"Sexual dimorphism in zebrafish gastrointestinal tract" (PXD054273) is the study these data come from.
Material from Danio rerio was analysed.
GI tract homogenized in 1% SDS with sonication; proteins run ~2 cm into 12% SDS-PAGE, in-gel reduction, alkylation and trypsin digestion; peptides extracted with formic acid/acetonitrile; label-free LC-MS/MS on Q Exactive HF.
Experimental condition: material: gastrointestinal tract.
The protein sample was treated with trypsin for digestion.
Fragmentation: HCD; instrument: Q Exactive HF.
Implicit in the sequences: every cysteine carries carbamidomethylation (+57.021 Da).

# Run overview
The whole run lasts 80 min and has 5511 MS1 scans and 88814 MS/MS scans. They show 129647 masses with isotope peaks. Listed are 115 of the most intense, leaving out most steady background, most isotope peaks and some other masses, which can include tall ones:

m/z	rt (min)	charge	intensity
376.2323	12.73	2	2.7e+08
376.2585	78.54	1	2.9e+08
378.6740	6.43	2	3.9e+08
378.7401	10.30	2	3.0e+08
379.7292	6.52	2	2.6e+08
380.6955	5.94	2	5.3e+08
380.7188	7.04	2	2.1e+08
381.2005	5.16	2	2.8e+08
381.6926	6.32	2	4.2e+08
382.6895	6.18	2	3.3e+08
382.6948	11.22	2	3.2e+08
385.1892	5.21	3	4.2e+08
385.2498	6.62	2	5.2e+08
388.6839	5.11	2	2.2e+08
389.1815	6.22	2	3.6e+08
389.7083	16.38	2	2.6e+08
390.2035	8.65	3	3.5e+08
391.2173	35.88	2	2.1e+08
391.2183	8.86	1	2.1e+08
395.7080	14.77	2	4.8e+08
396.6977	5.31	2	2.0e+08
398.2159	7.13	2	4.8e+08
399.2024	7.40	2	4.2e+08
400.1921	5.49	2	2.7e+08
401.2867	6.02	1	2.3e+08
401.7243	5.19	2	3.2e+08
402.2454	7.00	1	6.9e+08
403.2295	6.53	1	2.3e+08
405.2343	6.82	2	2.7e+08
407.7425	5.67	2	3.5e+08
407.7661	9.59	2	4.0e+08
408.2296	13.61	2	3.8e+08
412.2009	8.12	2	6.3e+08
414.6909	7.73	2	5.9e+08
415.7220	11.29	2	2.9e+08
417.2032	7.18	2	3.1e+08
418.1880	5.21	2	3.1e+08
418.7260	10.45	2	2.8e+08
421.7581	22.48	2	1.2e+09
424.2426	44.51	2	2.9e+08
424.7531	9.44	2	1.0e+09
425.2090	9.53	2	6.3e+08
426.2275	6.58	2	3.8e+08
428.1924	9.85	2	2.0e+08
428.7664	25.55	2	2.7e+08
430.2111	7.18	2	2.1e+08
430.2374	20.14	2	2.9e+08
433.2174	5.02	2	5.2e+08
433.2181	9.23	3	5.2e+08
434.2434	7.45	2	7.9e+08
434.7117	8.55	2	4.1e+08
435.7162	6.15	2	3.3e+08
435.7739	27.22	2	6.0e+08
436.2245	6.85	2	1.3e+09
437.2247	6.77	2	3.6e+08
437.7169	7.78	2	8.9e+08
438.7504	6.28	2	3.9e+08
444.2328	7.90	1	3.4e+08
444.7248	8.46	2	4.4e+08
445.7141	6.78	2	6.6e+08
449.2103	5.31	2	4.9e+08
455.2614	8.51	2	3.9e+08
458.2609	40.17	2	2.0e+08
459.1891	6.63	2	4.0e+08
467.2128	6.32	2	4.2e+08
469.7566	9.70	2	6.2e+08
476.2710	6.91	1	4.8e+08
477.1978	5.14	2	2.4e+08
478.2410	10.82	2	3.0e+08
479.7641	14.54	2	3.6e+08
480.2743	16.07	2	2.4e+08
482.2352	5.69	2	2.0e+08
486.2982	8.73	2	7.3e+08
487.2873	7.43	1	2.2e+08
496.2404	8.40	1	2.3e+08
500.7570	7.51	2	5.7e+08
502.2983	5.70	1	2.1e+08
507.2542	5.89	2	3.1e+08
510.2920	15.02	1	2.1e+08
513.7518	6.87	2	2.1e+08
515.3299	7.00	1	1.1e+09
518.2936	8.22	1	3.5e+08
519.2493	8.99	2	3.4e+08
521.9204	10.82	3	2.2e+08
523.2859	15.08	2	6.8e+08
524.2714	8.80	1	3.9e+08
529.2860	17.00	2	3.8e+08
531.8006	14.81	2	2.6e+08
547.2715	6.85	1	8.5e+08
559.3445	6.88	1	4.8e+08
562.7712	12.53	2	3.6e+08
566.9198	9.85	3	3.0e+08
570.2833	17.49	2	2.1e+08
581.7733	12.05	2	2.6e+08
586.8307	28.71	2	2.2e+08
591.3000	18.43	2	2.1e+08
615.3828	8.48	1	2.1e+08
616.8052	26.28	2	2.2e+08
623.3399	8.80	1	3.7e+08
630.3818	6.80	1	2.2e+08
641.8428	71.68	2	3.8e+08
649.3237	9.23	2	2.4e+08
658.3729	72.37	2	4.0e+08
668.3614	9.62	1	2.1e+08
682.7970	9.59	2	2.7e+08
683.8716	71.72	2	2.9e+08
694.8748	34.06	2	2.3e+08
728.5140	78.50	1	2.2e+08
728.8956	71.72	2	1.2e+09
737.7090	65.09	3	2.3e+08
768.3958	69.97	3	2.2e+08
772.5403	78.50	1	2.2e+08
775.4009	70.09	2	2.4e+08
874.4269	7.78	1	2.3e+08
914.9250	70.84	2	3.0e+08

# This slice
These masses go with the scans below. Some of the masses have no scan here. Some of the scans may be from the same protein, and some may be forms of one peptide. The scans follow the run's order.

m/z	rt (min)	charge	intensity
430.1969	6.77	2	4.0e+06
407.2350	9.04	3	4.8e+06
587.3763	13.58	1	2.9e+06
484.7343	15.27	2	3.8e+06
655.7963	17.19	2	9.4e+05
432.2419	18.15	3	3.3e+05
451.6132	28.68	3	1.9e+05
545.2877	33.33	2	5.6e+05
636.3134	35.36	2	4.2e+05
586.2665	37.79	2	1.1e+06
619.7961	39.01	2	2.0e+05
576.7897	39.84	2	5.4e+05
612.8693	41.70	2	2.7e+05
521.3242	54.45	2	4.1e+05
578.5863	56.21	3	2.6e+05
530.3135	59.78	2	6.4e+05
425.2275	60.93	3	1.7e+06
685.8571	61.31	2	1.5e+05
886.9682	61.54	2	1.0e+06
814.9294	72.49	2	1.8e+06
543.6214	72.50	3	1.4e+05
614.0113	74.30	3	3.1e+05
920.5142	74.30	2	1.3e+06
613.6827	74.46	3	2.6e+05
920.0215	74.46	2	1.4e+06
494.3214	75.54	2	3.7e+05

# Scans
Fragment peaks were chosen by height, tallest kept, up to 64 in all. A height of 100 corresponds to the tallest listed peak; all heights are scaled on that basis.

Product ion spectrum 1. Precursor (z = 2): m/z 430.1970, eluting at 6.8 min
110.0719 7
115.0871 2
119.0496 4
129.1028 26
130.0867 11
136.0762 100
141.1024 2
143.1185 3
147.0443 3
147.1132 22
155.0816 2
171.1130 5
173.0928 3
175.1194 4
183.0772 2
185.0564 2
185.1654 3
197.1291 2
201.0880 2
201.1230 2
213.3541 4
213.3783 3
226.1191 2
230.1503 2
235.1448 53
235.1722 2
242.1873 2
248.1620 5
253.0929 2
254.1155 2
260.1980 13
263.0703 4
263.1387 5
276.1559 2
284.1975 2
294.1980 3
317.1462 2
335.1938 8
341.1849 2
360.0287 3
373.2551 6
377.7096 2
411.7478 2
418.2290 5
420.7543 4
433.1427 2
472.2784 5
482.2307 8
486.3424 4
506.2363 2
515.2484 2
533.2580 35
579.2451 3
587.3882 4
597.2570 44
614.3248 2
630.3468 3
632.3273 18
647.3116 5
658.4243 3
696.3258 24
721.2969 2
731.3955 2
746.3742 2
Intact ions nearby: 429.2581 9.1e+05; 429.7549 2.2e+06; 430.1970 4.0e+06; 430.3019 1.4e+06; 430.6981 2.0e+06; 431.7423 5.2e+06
Peptide: YVDM(ox)STK, almost certain
Protein: ATP synthase peripheral stalk subunit OSCP, mitochondrial (atp5po, Q6DRD1)
Fragment assignments: [(147.1132, "y1 +K"), (248.1620, "y2 +T"), (335.1938, "y3 +S"), (482.2307, "y4 +M(ox)"), (597.2570, "y5 +D"), (696.3258, "y6 +V"), (263.1387, "b2 +YV"), (129.1028, "y1-H2O"), (130.0867, "y1-NH3"), (230.1503, "y2-H2O"), (418.2290, "y4-CH4SO"), (533.2580, "y5-CH4SO"), (579.2451, "y5-H2O"), (632.3273, "y6-CH4SO"), (235.1448, "a2"), (263.0703, "int. DM(ox)"), (136.0762, "immonium Y")]

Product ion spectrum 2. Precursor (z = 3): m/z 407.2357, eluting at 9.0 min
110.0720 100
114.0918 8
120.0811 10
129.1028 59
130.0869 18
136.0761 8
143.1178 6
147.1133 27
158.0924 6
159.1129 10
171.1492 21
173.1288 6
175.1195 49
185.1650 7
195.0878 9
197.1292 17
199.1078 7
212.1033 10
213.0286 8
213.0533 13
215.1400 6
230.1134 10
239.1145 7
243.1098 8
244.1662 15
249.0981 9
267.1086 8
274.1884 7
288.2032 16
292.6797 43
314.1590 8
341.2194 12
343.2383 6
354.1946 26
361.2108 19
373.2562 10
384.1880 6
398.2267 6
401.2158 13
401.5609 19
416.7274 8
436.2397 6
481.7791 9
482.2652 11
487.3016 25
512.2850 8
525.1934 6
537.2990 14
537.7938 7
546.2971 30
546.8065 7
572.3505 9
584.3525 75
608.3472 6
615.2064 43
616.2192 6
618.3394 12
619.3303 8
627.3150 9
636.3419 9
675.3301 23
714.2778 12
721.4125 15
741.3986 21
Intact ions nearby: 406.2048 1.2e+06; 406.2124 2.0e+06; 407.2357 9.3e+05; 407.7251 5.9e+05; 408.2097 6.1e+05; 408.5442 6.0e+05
Peptide: KELQHPNVVR, almost certain
Protein: Cyclin-dependent kinase 1 (cdk1, Q7T3L7)
Fragment assignments: [(175.1195, "y1 +R"), (274.1884, "y2 +V"), (373.2562, "y3 +V"), (487.3016, "y4 +N"), (584.3525, "y5 +P"), (292.6797, "y5 2+"), (721.4125, "y6 +H"), (361.2108, "y6 2+"), (481.7791, "y8 2+ +LQ"), (546.2971, "y9 2+ +E"), (636.3419, "b5"), (158.0924, "y1-NH3"), (416.7274, "y7-NH3 2+"), (537.2990, "y9-H2O 2+"), (537.7938, "y9-NH3 2+"), (482.2652, "b4-NH3"), (618.3394, "b5-H2O"), (343.2383, "a3"), (401.5609, "prec-NH3 3+"), (212.1033, "int. PN"), (110.0720, "immonium H")]

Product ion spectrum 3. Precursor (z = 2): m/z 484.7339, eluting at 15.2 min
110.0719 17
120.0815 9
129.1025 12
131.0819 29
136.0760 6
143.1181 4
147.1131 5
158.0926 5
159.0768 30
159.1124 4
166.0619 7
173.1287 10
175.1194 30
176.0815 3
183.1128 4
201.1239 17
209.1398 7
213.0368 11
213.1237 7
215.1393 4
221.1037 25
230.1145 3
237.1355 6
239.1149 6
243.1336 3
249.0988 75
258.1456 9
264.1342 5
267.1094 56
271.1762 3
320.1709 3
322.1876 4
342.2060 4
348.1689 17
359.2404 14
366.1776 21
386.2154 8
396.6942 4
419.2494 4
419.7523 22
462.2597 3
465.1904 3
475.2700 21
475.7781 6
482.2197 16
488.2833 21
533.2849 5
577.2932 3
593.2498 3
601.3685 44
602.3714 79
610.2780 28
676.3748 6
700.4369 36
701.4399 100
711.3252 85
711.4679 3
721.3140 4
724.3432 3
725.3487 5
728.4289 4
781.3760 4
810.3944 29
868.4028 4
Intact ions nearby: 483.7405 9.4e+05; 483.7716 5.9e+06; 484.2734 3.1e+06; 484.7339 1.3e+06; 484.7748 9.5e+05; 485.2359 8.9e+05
Peptide: SAVTQCFR, almost certain
Protein: Asparagine--tRNA ligase, cytoplasmic (nars1, A0A8N7TDX3)
Fragment assignments: [(175.1194, "y1 +R"), (322.1876, "y2 +F"), (482.2197, "y3 +C"), (610.2780, "y4 +Q"), (711.3252, "y5 +T"), (810.3944, "y6 +V"), (159.0768, "b2 +SA"), (258.1456, "b3 +V"), (158.0926, "y1-NH3"), (465.1904, "y3-NH3"), (593.2498, "y4-NH3"), (396.6942, "y6-H2O 2+"), (131.0819, "a2"), (120.0815, "immonium F")]

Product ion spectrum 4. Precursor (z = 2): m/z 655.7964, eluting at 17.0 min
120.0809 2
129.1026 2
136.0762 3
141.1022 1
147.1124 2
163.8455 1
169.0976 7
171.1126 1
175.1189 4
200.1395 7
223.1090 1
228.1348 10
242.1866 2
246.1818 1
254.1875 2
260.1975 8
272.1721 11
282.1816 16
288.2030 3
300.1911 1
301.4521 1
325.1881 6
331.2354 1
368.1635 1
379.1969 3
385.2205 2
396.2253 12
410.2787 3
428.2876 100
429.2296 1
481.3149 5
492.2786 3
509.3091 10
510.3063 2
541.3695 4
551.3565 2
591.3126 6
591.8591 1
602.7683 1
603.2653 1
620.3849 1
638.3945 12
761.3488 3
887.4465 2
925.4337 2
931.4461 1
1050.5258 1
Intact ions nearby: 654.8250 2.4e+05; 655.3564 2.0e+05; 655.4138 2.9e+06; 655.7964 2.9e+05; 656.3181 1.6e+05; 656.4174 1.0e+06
Peptide: YSEGLSAESDPR, highly likely
Protein: Glutathione hydrolase (ggt1b, F8W5P0)
Fragment assignments: [(175.1189, "y1 +R"), (272.1721, "y2 +P"), (603.2653, "y5 +ESD"), (761.3488, "y7 +SA"), (931.4461, "y9 +GL"), (223.1090, "a2"), (136.0762, "immonium Y")]

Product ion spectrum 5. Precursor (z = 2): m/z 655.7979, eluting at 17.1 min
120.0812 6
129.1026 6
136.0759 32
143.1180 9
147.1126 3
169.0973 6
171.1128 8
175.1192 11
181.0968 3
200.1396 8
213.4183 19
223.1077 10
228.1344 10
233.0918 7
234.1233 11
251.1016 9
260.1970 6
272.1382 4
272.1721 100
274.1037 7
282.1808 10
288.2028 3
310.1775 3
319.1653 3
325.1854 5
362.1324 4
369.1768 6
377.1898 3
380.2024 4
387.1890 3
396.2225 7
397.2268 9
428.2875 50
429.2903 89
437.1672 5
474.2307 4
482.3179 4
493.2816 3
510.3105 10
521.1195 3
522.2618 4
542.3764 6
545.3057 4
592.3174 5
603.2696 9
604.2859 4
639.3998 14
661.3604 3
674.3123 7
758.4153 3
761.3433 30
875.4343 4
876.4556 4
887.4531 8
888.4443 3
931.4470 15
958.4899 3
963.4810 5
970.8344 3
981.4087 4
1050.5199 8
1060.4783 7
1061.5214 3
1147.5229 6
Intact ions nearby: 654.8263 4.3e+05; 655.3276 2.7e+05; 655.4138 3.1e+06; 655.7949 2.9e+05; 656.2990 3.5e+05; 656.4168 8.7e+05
The same precursor as scan 4 and at about the same time. Recurring here: that scan's y1, y2, y5, y7 and y9.
Peptide: YSEGLSAESDPR, almost certain
Protein: Glutathione hydrolase (ggt1b, F8W5P0)
Fragment assignments: [(175.1192, "y1 +R"), (272.1721, "y2 +P"), (474.2307, "y4 +SD"), (603.2696, "y5 +E"), (674.3123, "y6 +A"), (761.3433, "y7 +S"), (931.4470, "y9 +GL"), (1147.5229, "y11 +SE"), (251.1016, "b2 +YS"), (437.1672, "b4 +EG"), (233.0918, "b2-H2O"), (362.1324, "b3-H2O"), (223.1077, "a2"), (274.1037, "int. SEG"), (387.1890, "int. SEGL"), (136.0759, "immonium Y")]

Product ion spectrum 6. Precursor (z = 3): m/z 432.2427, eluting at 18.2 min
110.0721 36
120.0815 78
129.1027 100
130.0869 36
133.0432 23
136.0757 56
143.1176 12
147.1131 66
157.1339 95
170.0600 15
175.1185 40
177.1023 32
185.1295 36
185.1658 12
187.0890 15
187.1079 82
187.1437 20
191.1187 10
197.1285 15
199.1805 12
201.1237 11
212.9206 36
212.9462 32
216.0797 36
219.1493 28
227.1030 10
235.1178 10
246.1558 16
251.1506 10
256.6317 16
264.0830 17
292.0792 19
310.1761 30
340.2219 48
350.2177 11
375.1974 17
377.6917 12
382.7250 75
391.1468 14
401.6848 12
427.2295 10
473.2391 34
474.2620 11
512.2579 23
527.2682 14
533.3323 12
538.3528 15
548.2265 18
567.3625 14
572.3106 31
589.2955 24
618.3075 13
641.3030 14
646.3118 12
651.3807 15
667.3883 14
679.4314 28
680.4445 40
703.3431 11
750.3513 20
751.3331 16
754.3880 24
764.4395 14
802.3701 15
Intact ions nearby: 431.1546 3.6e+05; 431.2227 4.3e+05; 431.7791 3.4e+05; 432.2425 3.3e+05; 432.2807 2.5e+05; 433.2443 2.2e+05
Peptide: KIAEVLEHAER, highly likely
Protein: Sorting nexin-15 (snx15, A9JT54)
Fragment assignments: [(175.1185, "y1 +R"), (375.1974, "y3 +AE"), (512.2579, "y4 +H"), (256.6317, "y4 2+"), (641.3030, "y5 +E"), (754.3880, "y6 +L"), (377.6917, "y6 2+"), (427.2295, "y7 2+ +V"), (527.2682, "y9 2+ +AE"), (110.0721, "immonium H")]

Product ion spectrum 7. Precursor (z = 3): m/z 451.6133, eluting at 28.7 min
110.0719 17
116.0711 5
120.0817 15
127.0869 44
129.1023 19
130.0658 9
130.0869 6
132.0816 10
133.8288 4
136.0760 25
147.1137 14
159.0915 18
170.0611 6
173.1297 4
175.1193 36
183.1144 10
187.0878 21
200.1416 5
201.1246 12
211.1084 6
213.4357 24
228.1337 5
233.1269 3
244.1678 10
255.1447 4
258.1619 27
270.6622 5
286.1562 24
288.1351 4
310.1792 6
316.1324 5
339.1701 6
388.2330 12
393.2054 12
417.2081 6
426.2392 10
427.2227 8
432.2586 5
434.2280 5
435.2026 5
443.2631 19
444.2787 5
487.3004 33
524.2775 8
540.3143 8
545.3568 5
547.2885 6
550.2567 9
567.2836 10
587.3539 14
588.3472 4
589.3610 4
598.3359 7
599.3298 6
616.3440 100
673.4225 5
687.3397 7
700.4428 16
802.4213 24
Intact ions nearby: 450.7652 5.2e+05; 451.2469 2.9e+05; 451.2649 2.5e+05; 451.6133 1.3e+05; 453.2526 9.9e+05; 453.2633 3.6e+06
Peptide: KTVNPLIAQQIK, highly likely
Protein: beta-N-acetylhexosaminidase (hexd, F1R118)
Fragment assignments: [(147.1137, "y1 +K"), (587.3539, "y5"), (700.4428, "y6 +I"), (443.2631, "b4"), (540.3143, "b5 +P"), (270.6622, "b5 2+"), (129.1023, "y1-H2O"), (130.0869, "y1-NH3"), (426.2392, "b4-NH3")]

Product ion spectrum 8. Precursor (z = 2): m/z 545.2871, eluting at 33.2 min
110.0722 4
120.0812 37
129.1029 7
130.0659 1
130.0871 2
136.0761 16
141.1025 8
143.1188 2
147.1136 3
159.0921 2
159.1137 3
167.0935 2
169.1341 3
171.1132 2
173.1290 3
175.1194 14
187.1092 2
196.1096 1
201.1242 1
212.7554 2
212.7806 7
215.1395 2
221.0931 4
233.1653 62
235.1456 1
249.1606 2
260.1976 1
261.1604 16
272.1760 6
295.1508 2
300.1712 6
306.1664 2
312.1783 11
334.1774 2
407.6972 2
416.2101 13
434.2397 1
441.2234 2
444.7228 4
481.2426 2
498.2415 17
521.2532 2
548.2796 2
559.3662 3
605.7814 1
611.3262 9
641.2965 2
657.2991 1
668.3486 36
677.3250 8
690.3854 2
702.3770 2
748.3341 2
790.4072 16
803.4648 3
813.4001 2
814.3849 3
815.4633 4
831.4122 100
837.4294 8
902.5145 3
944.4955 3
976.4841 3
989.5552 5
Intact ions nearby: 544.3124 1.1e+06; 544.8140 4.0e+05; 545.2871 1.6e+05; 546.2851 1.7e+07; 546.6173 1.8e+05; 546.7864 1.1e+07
Peptide: IWIENTTGR, highly likely
Protein: Calponin (cnn2, A0A8M9Q784)
Fragment assignments: [(175.1194, "y1 +R"), (434.2397, "y4 +TTG"), (548.2796, "y5 +N"), (677.3250, "y6 +E"), (790.4072, "y7 +I"), (976.4841, "y8 +W"), (300.1712, "b2 +IW"), (272.1760, "a2"), (159.0921, "immonium W")]
Apparently also in the isolation window: FIYGLGEHR (2+, m/z 546.29): b2 261.1604, y2 312.1783, y3 441.2234, b4 481.2426, y4 498.2415, y5 611.3262, y6 668.3486, y7 831.4122, y8 944.4955

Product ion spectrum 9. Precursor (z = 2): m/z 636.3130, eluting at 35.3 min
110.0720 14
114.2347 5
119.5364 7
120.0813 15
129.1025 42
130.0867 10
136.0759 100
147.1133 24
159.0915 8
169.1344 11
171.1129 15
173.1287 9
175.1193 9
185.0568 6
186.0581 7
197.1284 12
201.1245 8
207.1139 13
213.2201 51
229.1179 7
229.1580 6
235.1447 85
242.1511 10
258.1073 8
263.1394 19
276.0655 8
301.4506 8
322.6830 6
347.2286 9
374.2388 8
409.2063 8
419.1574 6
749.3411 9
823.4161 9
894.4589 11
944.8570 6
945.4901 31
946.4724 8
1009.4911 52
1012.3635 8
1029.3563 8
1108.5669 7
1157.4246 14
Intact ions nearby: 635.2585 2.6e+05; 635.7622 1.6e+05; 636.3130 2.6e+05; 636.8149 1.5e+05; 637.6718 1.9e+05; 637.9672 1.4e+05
Peptide: YVDAM(ox)TDLSIK, almost certain
Protein: 26S proteasome non-ATPase regulatory subunit 12 (psmd12, Q8AW07)
Fragment assignments: [(147.1133, "y1 +K"), (347.2286, "y3 +SI"), (823.4161, "y7"), (894.4589, "y8 +A"), (1009.4911, "y9 +D"), (1108.5669, "y10 +V"), (263.1394, "b2 +YV"), (129.1025, "y1-H2O"), (130.0867, "y1-NH3"), (945.4901, "y9-CH4SO"), (235.1447, "a2"), (173.1287, "int. LS-CO"), (201.1245, "int. LS"), (229.1179, "int. DL"), (136.0759, "immonium Y")]

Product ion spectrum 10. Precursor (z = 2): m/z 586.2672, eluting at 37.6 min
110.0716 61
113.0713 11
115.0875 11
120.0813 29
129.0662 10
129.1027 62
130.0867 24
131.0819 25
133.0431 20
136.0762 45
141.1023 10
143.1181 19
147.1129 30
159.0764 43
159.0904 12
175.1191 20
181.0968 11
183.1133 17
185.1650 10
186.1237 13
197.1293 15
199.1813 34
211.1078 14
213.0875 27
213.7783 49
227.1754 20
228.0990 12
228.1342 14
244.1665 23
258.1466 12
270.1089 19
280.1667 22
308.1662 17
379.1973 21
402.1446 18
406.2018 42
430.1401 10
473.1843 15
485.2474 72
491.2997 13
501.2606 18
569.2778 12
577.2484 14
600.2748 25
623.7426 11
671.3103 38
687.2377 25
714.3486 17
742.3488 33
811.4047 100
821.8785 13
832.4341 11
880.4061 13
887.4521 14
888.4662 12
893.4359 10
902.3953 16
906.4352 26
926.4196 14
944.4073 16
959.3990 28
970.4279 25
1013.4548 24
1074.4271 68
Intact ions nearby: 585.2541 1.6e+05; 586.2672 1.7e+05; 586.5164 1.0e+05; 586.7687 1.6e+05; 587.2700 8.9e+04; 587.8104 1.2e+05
Peptide: ASSDPESGFFK, almost certain
Protein: Glutathione hydrolase (ggt1b, F8W5P0)
Fragment assignments: [(147.1129, "y1 +K"), (714.3486, "y6"), (811.4047, "y7 +P"), (406.2018, "y7 2+"), (926.4196, "y8 +D"), (1013.4548, "y9 +S"), (159.0764, "b2 +AS"), (129.1027, "y1-H2O"), (130.0867, "y1-NH3"), (228.0990, "b3-H2O"), (131.0819, "a2"), (120.0813, "immonium F")]

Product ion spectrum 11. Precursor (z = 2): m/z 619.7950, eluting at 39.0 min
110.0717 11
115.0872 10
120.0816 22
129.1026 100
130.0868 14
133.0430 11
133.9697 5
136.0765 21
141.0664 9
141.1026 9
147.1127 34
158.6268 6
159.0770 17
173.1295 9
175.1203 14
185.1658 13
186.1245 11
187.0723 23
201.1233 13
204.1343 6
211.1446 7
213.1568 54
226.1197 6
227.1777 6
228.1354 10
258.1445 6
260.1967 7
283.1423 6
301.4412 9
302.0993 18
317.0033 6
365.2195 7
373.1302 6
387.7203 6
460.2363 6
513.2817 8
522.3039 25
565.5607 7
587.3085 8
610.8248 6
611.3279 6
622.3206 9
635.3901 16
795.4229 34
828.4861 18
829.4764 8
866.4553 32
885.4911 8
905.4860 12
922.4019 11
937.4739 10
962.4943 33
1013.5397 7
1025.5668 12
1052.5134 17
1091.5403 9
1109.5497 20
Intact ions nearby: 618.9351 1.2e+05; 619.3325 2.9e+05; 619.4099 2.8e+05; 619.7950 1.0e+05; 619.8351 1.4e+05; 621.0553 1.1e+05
Peptide: GEDAACIAYIR, almost certain
Protein: calcium/calmodulin-dependent protein kinase (camk2g1, A0A8M2B2E6) (or a close relative)
Fragment assignments: [(175.1203, "y1 +R"), (522.3039, "y4 +AYI"), (635.3901, "y5 +I"), (795.4229, "y6 +C"), (866.4553, "y7 +A"), (937.4739, "y8 +A"), (1052.5134, "y9 +D"), (187.0723, "b2 +GE"), (302.0993, "b3 +D"), (373.1302, "b4 +A"), (159.0770, "a2"), (133.0430, "immonium C(cam)"), (136.0765, "immonium Y")]

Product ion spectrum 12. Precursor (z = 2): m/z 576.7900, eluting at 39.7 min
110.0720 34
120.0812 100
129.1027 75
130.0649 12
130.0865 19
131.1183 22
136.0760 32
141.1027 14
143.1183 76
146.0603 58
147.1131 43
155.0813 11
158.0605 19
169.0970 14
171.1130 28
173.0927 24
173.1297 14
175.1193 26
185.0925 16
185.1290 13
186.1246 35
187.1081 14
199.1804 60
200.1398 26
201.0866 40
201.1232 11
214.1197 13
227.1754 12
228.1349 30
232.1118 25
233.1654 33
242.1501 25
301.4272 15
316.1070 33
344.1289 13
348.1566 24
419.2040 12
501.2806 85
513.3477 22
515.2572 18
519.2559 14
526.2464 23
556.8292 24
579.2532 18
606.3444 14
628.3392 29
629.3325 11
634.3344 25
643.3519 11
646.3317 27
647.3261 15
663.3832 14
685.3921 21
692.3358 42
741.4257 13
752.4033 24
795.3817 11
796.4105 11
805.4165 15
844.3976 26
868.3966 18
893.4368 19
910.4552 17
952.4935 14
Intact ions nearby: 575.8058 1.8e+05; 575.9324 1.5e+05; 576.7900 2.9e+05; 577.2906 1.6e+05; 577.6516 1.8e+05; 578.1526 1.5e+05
Peptide: AEFILEQM(ox)R, almost certain
Protein: 26S proteasome non-ATPase regulatory subunit 12 (psmd12, Q8AW07)
Fragment assignments: [(175.1193, "y1 +R"), (579.2532, "y4 +EQM(ox)"), (692.3358, "y5 +L"), (805.4165, "y6 +I"), (952.4935, "y7 +F"), (201.0866, "b2 +AE"), (348.1566, "b3 +F"), (515.2572, "y4-CH4SO"), (628.3392, "y5-CH4SO"), (741.4257, "y6-CH4SO"), (173.0927, "a2"), (120.0812, "immonium F")]

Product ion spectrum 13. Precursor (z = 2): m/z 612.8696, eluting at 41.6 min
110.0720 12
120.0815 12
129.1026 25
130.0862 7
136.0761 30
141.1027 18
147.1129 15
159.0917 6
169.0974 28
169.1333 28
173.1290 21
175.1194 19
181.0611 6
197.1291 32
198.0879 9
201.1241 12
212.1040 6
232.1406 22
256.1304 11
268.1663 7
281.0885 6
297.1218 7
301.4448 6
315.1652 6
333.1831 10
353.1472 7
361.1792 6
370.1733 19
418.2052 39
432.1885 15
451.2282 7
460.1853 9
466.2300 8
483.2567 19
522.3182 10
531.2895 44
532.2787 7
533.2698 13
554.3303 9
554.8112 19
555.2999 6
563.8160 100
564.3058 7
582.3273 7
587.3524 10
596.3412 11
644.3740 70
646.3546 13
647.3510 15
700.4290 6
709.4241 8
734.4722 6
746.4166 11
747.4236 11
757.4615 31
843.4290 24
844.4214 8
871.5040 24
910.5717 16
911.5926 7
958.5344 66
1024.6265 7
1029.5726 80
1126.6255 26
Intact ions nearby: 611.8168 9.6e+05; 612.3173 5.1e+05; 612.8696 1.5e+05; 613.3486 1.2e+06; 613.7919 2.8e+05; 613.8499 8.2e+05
Compared with scan 7, this peptide measures about 128.09 Da lighter. Recurring here: scan 7's y1, y5 and y6. Moved by the same mass: scan 7's b4 to 315.1652 (b3 here).
Peptide: TVNPLIAQQIK, highly likely
Protein: beta-N-acetylhexosaminidase (hexd, F1R118)
Fragment assignments: [(147.1129, "y1 +K"), (587.3524, "y5"), (700.4290, "y6 +I"), (910.5717, "y8 +PL"), (1024.6265, "y9 +N"), (201.1241, "b2 +TV"), (315.1652, "b3 +N"), (709.4241, "b7"), (129.1026, "y1-H2O"), (130.0862, "y1-NH3"), (173.1290, "a2")]

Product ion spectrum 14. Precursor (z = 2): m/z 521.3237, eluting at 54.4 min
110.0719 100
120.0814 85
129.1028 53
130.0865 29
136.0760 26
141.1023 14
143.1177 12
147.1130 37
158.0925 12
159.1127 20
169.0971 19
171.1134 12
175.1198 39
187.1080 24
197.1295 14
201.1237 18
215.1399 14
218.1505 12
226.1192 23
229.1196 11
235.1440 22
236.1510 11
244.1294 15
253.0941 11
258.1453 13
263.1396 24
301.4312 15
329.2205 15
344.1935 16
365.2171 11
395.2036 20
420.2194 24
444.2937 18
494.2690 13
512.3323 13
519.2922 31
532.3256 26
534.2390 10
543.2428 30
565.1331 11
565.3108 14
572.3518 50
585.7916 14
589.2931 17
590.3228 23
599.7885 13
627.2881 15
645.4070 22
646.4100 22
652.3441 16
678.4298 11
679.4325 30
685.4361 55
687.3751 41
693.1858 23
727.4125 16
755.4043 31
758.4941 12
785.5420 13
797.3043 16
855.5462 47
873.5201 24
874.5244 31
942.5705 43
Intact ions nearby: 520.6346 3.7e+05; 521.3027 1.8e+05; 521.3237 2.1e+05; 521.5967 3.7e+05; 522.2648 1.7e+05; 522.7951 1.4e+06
Peptide: VSGLIQGLVR, almost certain
Protein: WD repeat-containing protein 75 (wdr75, Q7ZVR1)
Fragment assignments: [(175.1198, "y1 +R"), (444.2937, "y4 +GLV"), (572.3518, "y5 +Q"), (685.4361, "y6 +I"), (855.5462, "y8 +GL"), (942.5705, "y9 +S"), (187.1080, "b2 +VS"), (244.1294, "b3 +G"), (158.0925, "y1-NH3"), (169.0971, "b2-H2O"), (226.1192, "b3-H2O"), (159.1127, "a2"), (258.1453, "int. SGL")]

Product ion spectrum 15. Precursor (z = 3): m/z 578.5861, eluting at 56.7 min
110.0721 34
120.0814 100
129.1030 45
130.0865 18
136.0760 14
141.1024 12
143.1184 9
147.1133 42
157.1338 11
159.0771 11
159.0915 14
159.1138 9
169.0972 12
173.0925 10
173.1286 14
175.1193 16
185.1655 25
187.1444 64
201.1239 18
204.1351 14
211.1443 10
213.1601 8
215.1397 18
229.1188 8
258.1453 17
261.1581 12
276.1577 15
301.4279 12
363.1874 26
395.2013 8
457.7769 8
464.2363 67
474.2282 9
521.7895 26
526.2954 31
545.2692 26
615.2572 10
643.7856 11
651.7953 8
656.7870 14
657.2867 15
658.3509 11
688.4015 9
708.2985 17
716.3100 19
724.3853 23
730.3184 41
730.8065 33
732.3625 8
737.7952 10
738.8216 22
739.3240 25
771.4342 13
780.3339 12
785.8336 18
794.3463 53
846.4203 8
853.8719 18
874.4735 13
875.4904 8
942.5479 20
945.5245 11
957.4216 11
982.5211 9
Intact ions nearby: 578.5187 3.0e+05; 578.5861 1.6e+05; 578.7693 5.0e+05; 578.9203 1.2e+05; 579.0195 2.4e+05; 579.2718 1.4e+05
Peptide: none found

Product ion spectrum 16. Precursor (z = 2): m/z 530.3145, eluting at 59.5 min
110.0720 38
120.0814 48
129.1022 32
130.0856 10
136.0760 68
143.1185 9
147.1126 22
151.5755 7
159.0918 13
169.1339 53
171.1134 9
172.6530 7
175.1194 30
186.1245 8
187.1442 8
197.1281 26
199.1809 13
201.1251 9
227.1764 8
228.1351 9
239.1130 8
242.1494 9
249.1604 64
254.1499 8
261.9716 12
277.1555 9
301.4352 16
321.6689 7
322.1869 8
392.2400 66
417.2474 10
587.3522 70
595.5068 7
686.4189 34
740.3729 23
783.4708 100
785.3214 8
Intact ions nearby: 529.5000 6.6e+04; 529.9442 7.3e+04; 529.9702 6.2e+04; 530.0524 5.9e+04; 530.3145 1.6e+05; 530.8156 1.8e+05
Peptide: YIPVGLLER, highly likely
Protein: tRNA-dihydrouridine(47) synthase [NAD(P)(+)] (dus3l, A0A8M1PD87)
Fragment assignments: [(175.1194, "y1 +R"), (417.2474, "y3 +LE"), (587.3522, "y5 +GL"), (686.4189, "y6 +V"), (783.4708, "y7 +P"), (392.2400, "y7 2+"), (277.1555, "b2 +YI"), (249.1604, "a2"), (143.1185, "int. GL-CO"), (169.1339, "int. PV-CO"), (171.1134, "int. GL"), (197.1281, "int. PV"), (199.1809, "int. LL-CO"), (227.1764, "int. LL"), (254.1499, "int. PVG"), (136.0760, "immonium Y")]

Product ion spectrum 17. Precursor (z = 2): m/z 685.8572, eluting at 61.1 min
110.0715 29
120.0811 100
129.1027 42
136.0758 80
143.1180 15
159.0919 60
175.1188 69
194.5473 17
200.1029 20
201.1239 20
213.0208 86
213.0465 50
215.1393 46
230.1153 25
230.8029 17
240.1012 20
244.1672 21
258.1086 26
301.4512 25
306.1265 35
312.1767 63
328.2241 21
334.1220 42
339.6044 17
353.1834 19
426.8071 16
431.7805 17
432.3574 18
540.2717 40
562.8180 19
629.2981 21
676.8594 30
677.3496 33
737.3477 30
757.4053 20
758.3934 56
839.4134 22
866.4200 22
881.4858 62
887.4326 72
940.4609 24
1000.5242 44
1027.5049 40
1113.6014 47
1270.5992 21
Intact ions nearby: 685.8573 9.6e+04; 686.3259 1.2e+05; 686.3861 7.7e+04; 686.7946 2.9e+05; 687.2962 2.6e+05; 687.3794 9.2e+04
Peptide: QELIEAFVEHR, almost certain
Protein: Clustered mitochondria protein homolog (cluh, A0JMD0)
Fragment assignments: [(175.1188, "y1 +R"), (312.1767, "y2 +H"), (758.3934, "y6"), (887.4326, "y7 +E"), (1000.5242, "y8 +I"), (1113.6014, "y9 +L"), (258.1086, "b2 +QE"), (240.1012, "b2-H2O"), (353.1834, "b3-H2O"), (230.1153, "a2"), (676.8594, "prec-H2O 2+"), (677.3496, "prec-NH3 2+"), (110.0715, "immonium H"), (120.0811, "immonium F")]

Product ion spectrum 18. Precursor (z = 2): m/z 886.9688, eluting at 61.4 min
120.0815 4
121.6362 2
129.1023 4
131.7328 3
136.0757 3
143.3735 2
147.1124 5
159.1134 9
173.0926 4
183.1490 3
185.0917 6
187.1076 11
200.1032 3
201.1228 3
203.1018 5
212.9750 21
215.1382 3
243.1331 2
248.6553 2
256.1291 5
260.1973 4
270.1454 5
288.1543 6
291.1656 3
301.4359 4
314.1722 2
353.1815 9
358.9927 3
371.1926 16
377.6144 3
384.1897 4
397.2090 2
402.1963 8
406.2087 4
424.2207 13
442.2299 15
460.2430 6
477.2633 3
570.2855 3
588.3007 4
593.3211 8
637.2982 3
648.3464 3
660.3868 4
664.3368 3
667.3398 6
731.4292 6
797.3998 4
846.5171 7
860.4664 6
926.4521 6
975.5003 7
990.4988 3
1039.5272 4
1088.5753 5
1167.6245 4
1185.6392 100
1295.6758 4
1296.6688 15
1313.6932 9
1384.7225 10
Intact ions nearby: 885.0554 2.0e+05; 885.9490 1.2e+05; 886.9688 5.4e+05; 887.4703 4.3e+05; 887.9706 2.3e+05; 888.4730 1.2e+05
Peptide: SVTTAQPLDEASLAELK, almost certain
Protein: ATP synthase peripheral stalk subunit OSCP, mitochondrial (atp5po, Q6DRD1)
Fragment assignments: [(147.1124, "y1 +K"), (260.1973, "y2 +L"), (660.3868, "y6"), (731.4292, "y7 +A"), (860.4664, "y8 +E"), (975.5003, "y9 +D"), (1088.5753, "y10 +L"), (1185.6392, "y11 +P"), (593.3211, "y11 2+"), (1313.6932, "y12 +Q"), (187.1076, "b2 +SV"), (288.1543, "b3 +T"), (460.2430, "b5 +TA"), (588.3007, "b6 +Q"), (129.1023, "y1-H2O"), (1167.6245, "y11-H2O"), (1295.6758, "y12-H2O"), (1296.6688, "y12-NH3"), (648.3464, "y12-H2O 2+"), (270.1454, "b3-H2O"), (371.1926, "b4-H2O"), (442.2299, "b5-H2O"), (570.2855, "b6-H2O"), (667.3398, "b7-H2O"), (159.1134, "a2"), (173.0926, "int. TA"), (185.0917, "int. TT-H2O"), (200.1032, "int. AQ"), (201.1228, "int. VT"), (203.1018, "int. TT"), (215.1382, "int. EL-CO"), (243.1331, "int. EL"), (314.1722, "int. LAE"), (402.1963, "int. TTAQ")]

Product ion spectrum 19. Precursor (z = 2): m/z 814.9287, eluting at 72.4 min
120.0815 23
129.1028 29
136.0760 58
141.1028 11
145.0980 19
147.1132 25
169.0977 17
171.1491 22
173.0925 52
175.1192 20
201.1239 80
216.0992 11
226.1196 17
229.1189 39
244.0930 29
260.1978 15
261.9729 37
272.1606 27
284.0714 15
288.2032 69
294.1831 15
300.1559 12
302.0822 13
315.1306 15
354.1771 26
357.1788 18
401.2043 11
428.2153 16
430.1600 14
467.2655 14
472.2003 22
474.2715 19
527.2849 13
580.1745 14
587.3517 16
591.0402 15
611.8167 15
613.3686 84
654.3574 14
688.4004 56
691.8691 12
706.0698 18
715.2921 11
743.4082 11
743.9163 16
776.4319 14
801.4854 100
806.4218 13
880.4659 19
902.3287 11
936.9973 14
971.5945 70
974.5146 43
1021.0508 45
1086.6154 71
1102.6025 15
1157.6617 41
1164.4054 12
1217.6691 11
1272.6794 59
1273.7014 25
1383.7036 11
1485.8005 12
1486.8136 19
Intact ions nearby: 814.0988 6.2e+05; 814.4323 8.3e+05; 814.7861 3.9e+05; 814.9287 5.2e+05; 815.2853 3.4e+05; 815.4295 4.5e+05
Peptide: DIQDADGIITLADLR, almost certain
Protein: Glutathione hydrolase (ggt1b, F8W5P0)
Fragment assignments: [(175.1192, "y1 +R"), (288.2032, "y2 +L"), (474.2715, "y4 +AD"), (587.3517, "y5 +L"), (688.4004, "y6 +T"), (801.4854, "y7 +I"), (971.5945, "y9 +GI"), (1086.6154, "y10 +D"), (1157.6617, "y11 +A"), (1272.6794, "y12 +D"), (229.1189, "b2 +DI"), (357.1788, "b3 +Q"), (472.2003, "b4 +D"), (715.2921, "b7 +ADG"), (1383.7036, "y13-NH3"), (691.8691, "y13-H2O 2+"), (201.1239, "a2"), (806.4218, "prec-NH3 2+"), (216.0992, "int. QD-CO"), (244.0930, "int. QD"), (300.1559, "int. LAD"), (315.1306, "int. QDA"), (401.2043, "int. TLAD"), (428.2153, "int. IQDA"), (430.1600, "int. QDAD")]

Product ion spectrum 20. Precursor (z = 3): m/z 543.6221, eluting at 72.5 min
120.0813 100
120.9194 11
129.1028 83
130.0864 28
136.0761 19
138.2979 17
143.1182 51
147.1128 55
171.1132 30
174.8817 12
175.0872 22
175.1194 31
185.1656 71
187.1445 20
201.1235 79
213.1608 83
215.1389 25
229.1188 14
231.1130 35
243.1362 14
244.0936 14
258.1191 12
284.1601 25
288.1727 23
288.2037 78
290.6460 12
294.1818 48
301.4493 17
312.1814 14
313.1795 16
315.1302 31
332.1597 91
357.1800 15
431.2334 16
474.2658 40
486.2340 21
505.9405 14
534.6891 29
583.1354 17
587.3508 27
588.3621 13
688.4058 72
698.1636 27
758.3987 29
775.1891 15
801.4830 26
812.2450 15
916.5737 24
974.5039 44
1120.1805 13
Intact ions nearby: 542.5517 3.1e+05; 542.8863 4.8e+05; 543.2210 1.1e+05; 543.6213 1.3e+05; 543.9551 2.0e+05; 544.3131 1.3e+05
Same neutral mass as scan 19, in a different charge state and at about the same time. Shared peaks include that scan's b2, b3, y1, y2, y4, y5, y6 and y7.
Peptide: DIQDADGIITLADLR, almost certain
Protein: Glutathione hydrolase (ggt1b, F8W5P0)
Fragment assignments: [(175.1194, "y1 +R"), (288.2037, "y2 +L"), (474.2658, "y4 +AD"), (587.3508, "y5 +L"), (294.1818, "y5 2+"), (688.4058, "y6 +T"), (801.4830, "y7 +I"), (229.1188, "b2 +DI"), (357.1800, "b3 +Q"), (201.1235, "a2"), (244.0936, "int. ADG"), (315.1302, "int. QDA")]

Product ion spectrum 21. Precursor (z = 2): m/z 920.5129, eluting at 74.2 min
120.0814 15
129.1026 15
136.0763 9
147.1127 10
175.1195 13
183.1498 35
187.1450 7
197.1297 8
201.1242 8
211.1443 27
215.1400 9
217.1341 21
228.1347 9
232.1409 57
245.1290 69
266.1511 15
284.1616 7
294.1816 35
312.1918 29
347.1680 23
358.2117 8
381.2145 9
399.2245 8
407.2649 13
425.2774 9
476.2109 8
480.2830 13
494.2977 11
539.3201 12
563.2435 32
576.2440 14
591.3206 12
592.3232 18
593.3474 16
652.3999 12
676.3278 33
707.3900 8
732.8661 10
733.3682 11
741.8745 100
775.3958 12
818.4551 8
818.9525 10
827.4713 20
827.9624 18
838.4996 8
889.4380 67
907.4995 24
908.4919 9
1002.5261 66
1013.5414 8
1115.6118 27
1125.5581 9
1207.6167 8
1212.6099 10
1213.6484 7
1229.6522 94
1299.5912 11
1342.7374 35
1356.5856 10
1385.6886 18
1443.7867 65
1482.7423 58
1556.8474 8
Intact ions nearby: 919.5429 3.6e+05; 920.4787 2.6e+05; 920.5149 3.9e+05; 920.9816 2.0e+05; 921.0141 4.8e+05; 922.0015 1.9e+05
Peptide: VSPITINLINVLSEN(deam)GR, almost certain
Protein: ATP synthase peripheral stalk subunit OSCP, mitochondrial (atp5po, Q6DRD1)
Fragment assignments: [(175.1195, "y1 +R"), (232.1409, "y2 +G"), (347.1680, "y3 +N(deam)"), (476.2109, "y4 +E"), (563.2435, "y5 +S"), (676.3278, "y6 +L"), (775.3958, "y7 +V"), (889.4380, "y8 +N"), (1002.5261, "y9 +I"), (1115.6118, "y10 +L"), (1229.6522, "y11 +N"), (1342.7374, "y12 +I"), (1443.7867, "y13 +T"), (827.4713, "y15 2+ +PI"), (284.1616, "b3 +VSP"), (838.4996, "b8"), (818.4551, "y15-H2O 2+"), (818.9525, "y15-NH3 2+"), (266.1511, "b3-H2O"), (480.2830, "b5-H2O"), (183.1498, "int. PI-CO"), (187.1450, "int. IT-CO"), (197.1297, "int. IT-H2O"), (201.1242, "int. LS"), (211.1443, "int. PI"), (215.1400, "int. IT"), (228.1347, "int. IN"), (294.1816, "int. PIT-H2O"), (312.1918, "int. PIT"), (399.2245, "int. SPIT"), (425.2774, "int. PITI"), (539.3201, "int. PITIN"), (652.3999, "int. PITINL")]

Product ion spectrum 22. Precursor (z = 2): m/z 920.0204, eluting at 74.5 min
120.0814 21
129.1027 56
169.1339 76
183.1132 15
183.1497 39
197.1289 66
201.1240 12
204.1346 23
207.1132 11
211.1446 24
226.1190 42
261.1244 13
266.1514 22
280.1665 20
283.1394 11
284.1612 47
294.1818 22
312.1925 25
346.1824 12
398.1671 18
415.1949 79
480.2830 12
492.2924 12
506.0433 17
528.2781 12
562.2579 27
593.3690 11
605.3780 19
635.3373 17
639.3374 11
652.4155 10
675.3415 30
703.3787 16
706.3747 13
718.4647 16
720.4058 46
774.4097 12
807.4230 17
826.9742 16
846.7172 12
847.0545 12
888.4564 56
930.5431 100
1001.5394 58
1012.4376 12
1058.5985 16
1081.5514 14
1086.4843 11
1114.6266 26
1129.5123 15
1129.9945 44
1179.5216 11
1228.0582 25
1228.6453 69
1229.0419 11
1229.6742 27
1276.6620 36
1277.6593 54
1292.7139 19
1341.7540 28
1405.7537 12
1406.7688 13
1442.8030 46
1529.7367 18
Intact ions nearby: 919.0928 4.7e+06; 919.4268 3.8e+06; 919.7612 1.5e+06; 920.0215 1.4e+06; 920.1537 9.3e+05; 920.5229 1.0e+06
Against scan 21, this peptide measures about 0.98 Da lighter. Shared peaks include that scan's b3. Shifted by that mass: scan 21's y3 to 346.1824, y5 to 562.2579, y6 to 675.3415, y7 to 774.4097, y8 to 888.4564.
Peptide: VSPITINLINVLSENGR, almost certain
Protein: ATP synthase peripheral stalk subunit OSCP, mitochondrial (atp5po, Q6DRD1)
Fragment assignments: [(346.1824, "y3 +NGR"), (562.2579, "y5 +SE"), (675.3415, "y6 +L"), (774.4097, "y7 +V"), (888.4564, "y8 +N"), (1001.5394, "y9 +I"), (1114.6266, "y10 +L"), (1341.7540, "y12 +IN"), (1442.8030, "y13 +T"), (826.9742, "y15 2+ +PI"), (284.1612, "b3 +VSP"), (266.1514, "b3-H2O"), (480.2830, "b5-H2O"), (593.3690, "b6-H2O"), (294.1818, "int. PIT-H2O"), (312.1925, "int. PIT")]

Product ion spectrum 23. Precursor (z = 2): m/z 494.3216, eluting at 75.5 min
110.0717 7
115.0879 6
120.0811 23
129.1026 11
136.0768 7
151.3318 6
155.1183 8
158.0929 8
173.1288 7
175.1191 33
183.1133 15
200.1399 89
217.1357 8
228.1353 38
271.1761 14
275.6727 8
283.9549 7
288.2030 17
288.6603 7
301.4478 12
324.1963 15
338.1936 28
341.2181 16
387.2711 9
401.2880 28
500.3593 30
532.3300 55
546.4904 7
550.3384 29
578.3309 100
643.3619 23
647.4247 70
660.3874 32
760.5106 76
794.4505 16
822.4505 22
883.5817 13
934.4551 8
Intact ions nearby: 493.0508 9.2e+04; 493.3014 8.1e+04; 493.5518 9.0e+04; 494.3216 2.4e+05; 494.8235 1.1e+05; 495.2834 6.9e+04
Peptide: NLLFIVLR, almost certain
Protein: Asparagine--tRNA ligase, cytoplasmic (nars1, A0A8N7TDX3)
Fragment assignments: [(175.1191, "y1 +R"), (288.2030, "y2 +L"), (387.2711, "y3 +V"), (500.3593, "y4 +I"), (647.4247, "y5 +F"), (760.5106, "y6 +L"), (228.1353, "b2 +NL"), (341.2181, "b3 +L"), (158.0929, "y1-NH3"), (271.1761, "y2-NH3"), (324.1963, "b3-NH3"), (200.1399, "a2"), (120.0811, "immonium F")]

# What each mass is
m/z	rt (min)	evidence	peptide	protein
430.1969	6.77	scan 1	YVDM(ox)STK	atp5po
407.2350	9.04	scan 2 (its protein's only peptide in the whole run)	KELQHPNVVR	cdk1 (rests on one peptide)
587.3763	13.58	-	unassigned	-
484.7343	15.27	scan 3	SAVTQCFR	nars1
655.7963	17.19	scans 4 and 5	YSEGLSAESDPR	ggt1b
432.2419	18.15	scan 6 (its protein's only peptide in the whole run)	KIAEVLEHAER	snx15 (rests on one peptide)
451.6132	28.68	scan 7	KTVNPLIAQQIK	hexd
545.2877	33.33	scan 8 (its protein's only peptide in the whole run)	IWIENTTGR	cnn2 (rests on one peptide)
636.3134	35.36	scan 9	YVDAM(ox)TDLSIK	psmd12
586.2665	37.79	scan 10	ASSDPESGFFK	ggt1b
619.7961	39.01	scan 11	GEDAACIAYIR	camk2g1 (or a close relative)
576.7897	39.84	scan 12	AEFILEQM(ox)R	psmd12
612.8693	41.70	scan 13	TVNPLIAQQIK	hexd
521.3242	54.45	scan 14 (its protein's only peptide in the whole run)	VSGLIQGLVR	wdr75 (rests on one peptide)
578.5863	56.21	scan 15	unassigned	-
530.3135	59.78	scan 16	YIPVGLLER	dus3l
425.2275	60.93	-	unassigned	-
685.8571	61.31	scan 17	QELIEAFVEHR	cluh
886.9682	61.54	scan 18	SVTTAQPLDEASLAELK	atp5po
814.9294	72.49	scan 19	DIQDADGIITLADLR	ggt1b
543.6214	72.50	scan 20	DIQDADGIITLADLR	ggt1b
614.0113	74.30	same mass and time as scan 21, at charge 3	VSPITINLINVLSEN(deam)GR	atp5po
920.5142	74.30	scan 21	VSPITINLINVLSEN(deam)GR	atp5po
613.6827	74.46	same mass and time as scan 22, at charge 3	VSPITINLINVLSENGR	atp5po
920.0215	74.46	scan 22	VSPITINLINVLSENGR	atp5po
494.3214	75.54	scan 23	NLLFIVLR	nars1

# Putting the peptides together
- Scans 1, 18, 21 and 22: 3 peptides of ATP synthase peripheral stalk subunit OSCP, mitochondrial (atp5po, Q6DRD1). These scans cover residues 98-114, 139-155 and 190-196 of its 209 residues.
- Scans 3 and 23: 2 peptides of Asparagine--tRNA ligase, cytoplasmic (nars1, A0A8N7TDX3). These scans cover residues 198-205 and 305-312 of its 603 residues.
- Scans 4, 5, 10, 19 and 20: 3 peptides of Glutathione hydrolase (ggt1b, F8W5P0). These scans cover residues 33-43, 245-259 and 555-566 of its 574 residues.
- Scans 7 and 13: 2 peptides of beta-N-acetylhexosaminidase (hexd, F1R118). These scans cover residues 406-417 of its 480 residues.
- Scans 9 and 12: 2 peptides of 26S proteasome non-ATPase regulatory subunit 12 (psmd12, Q8AW07). These scans cover residues 111-121 and 183-191 of its 456 residues.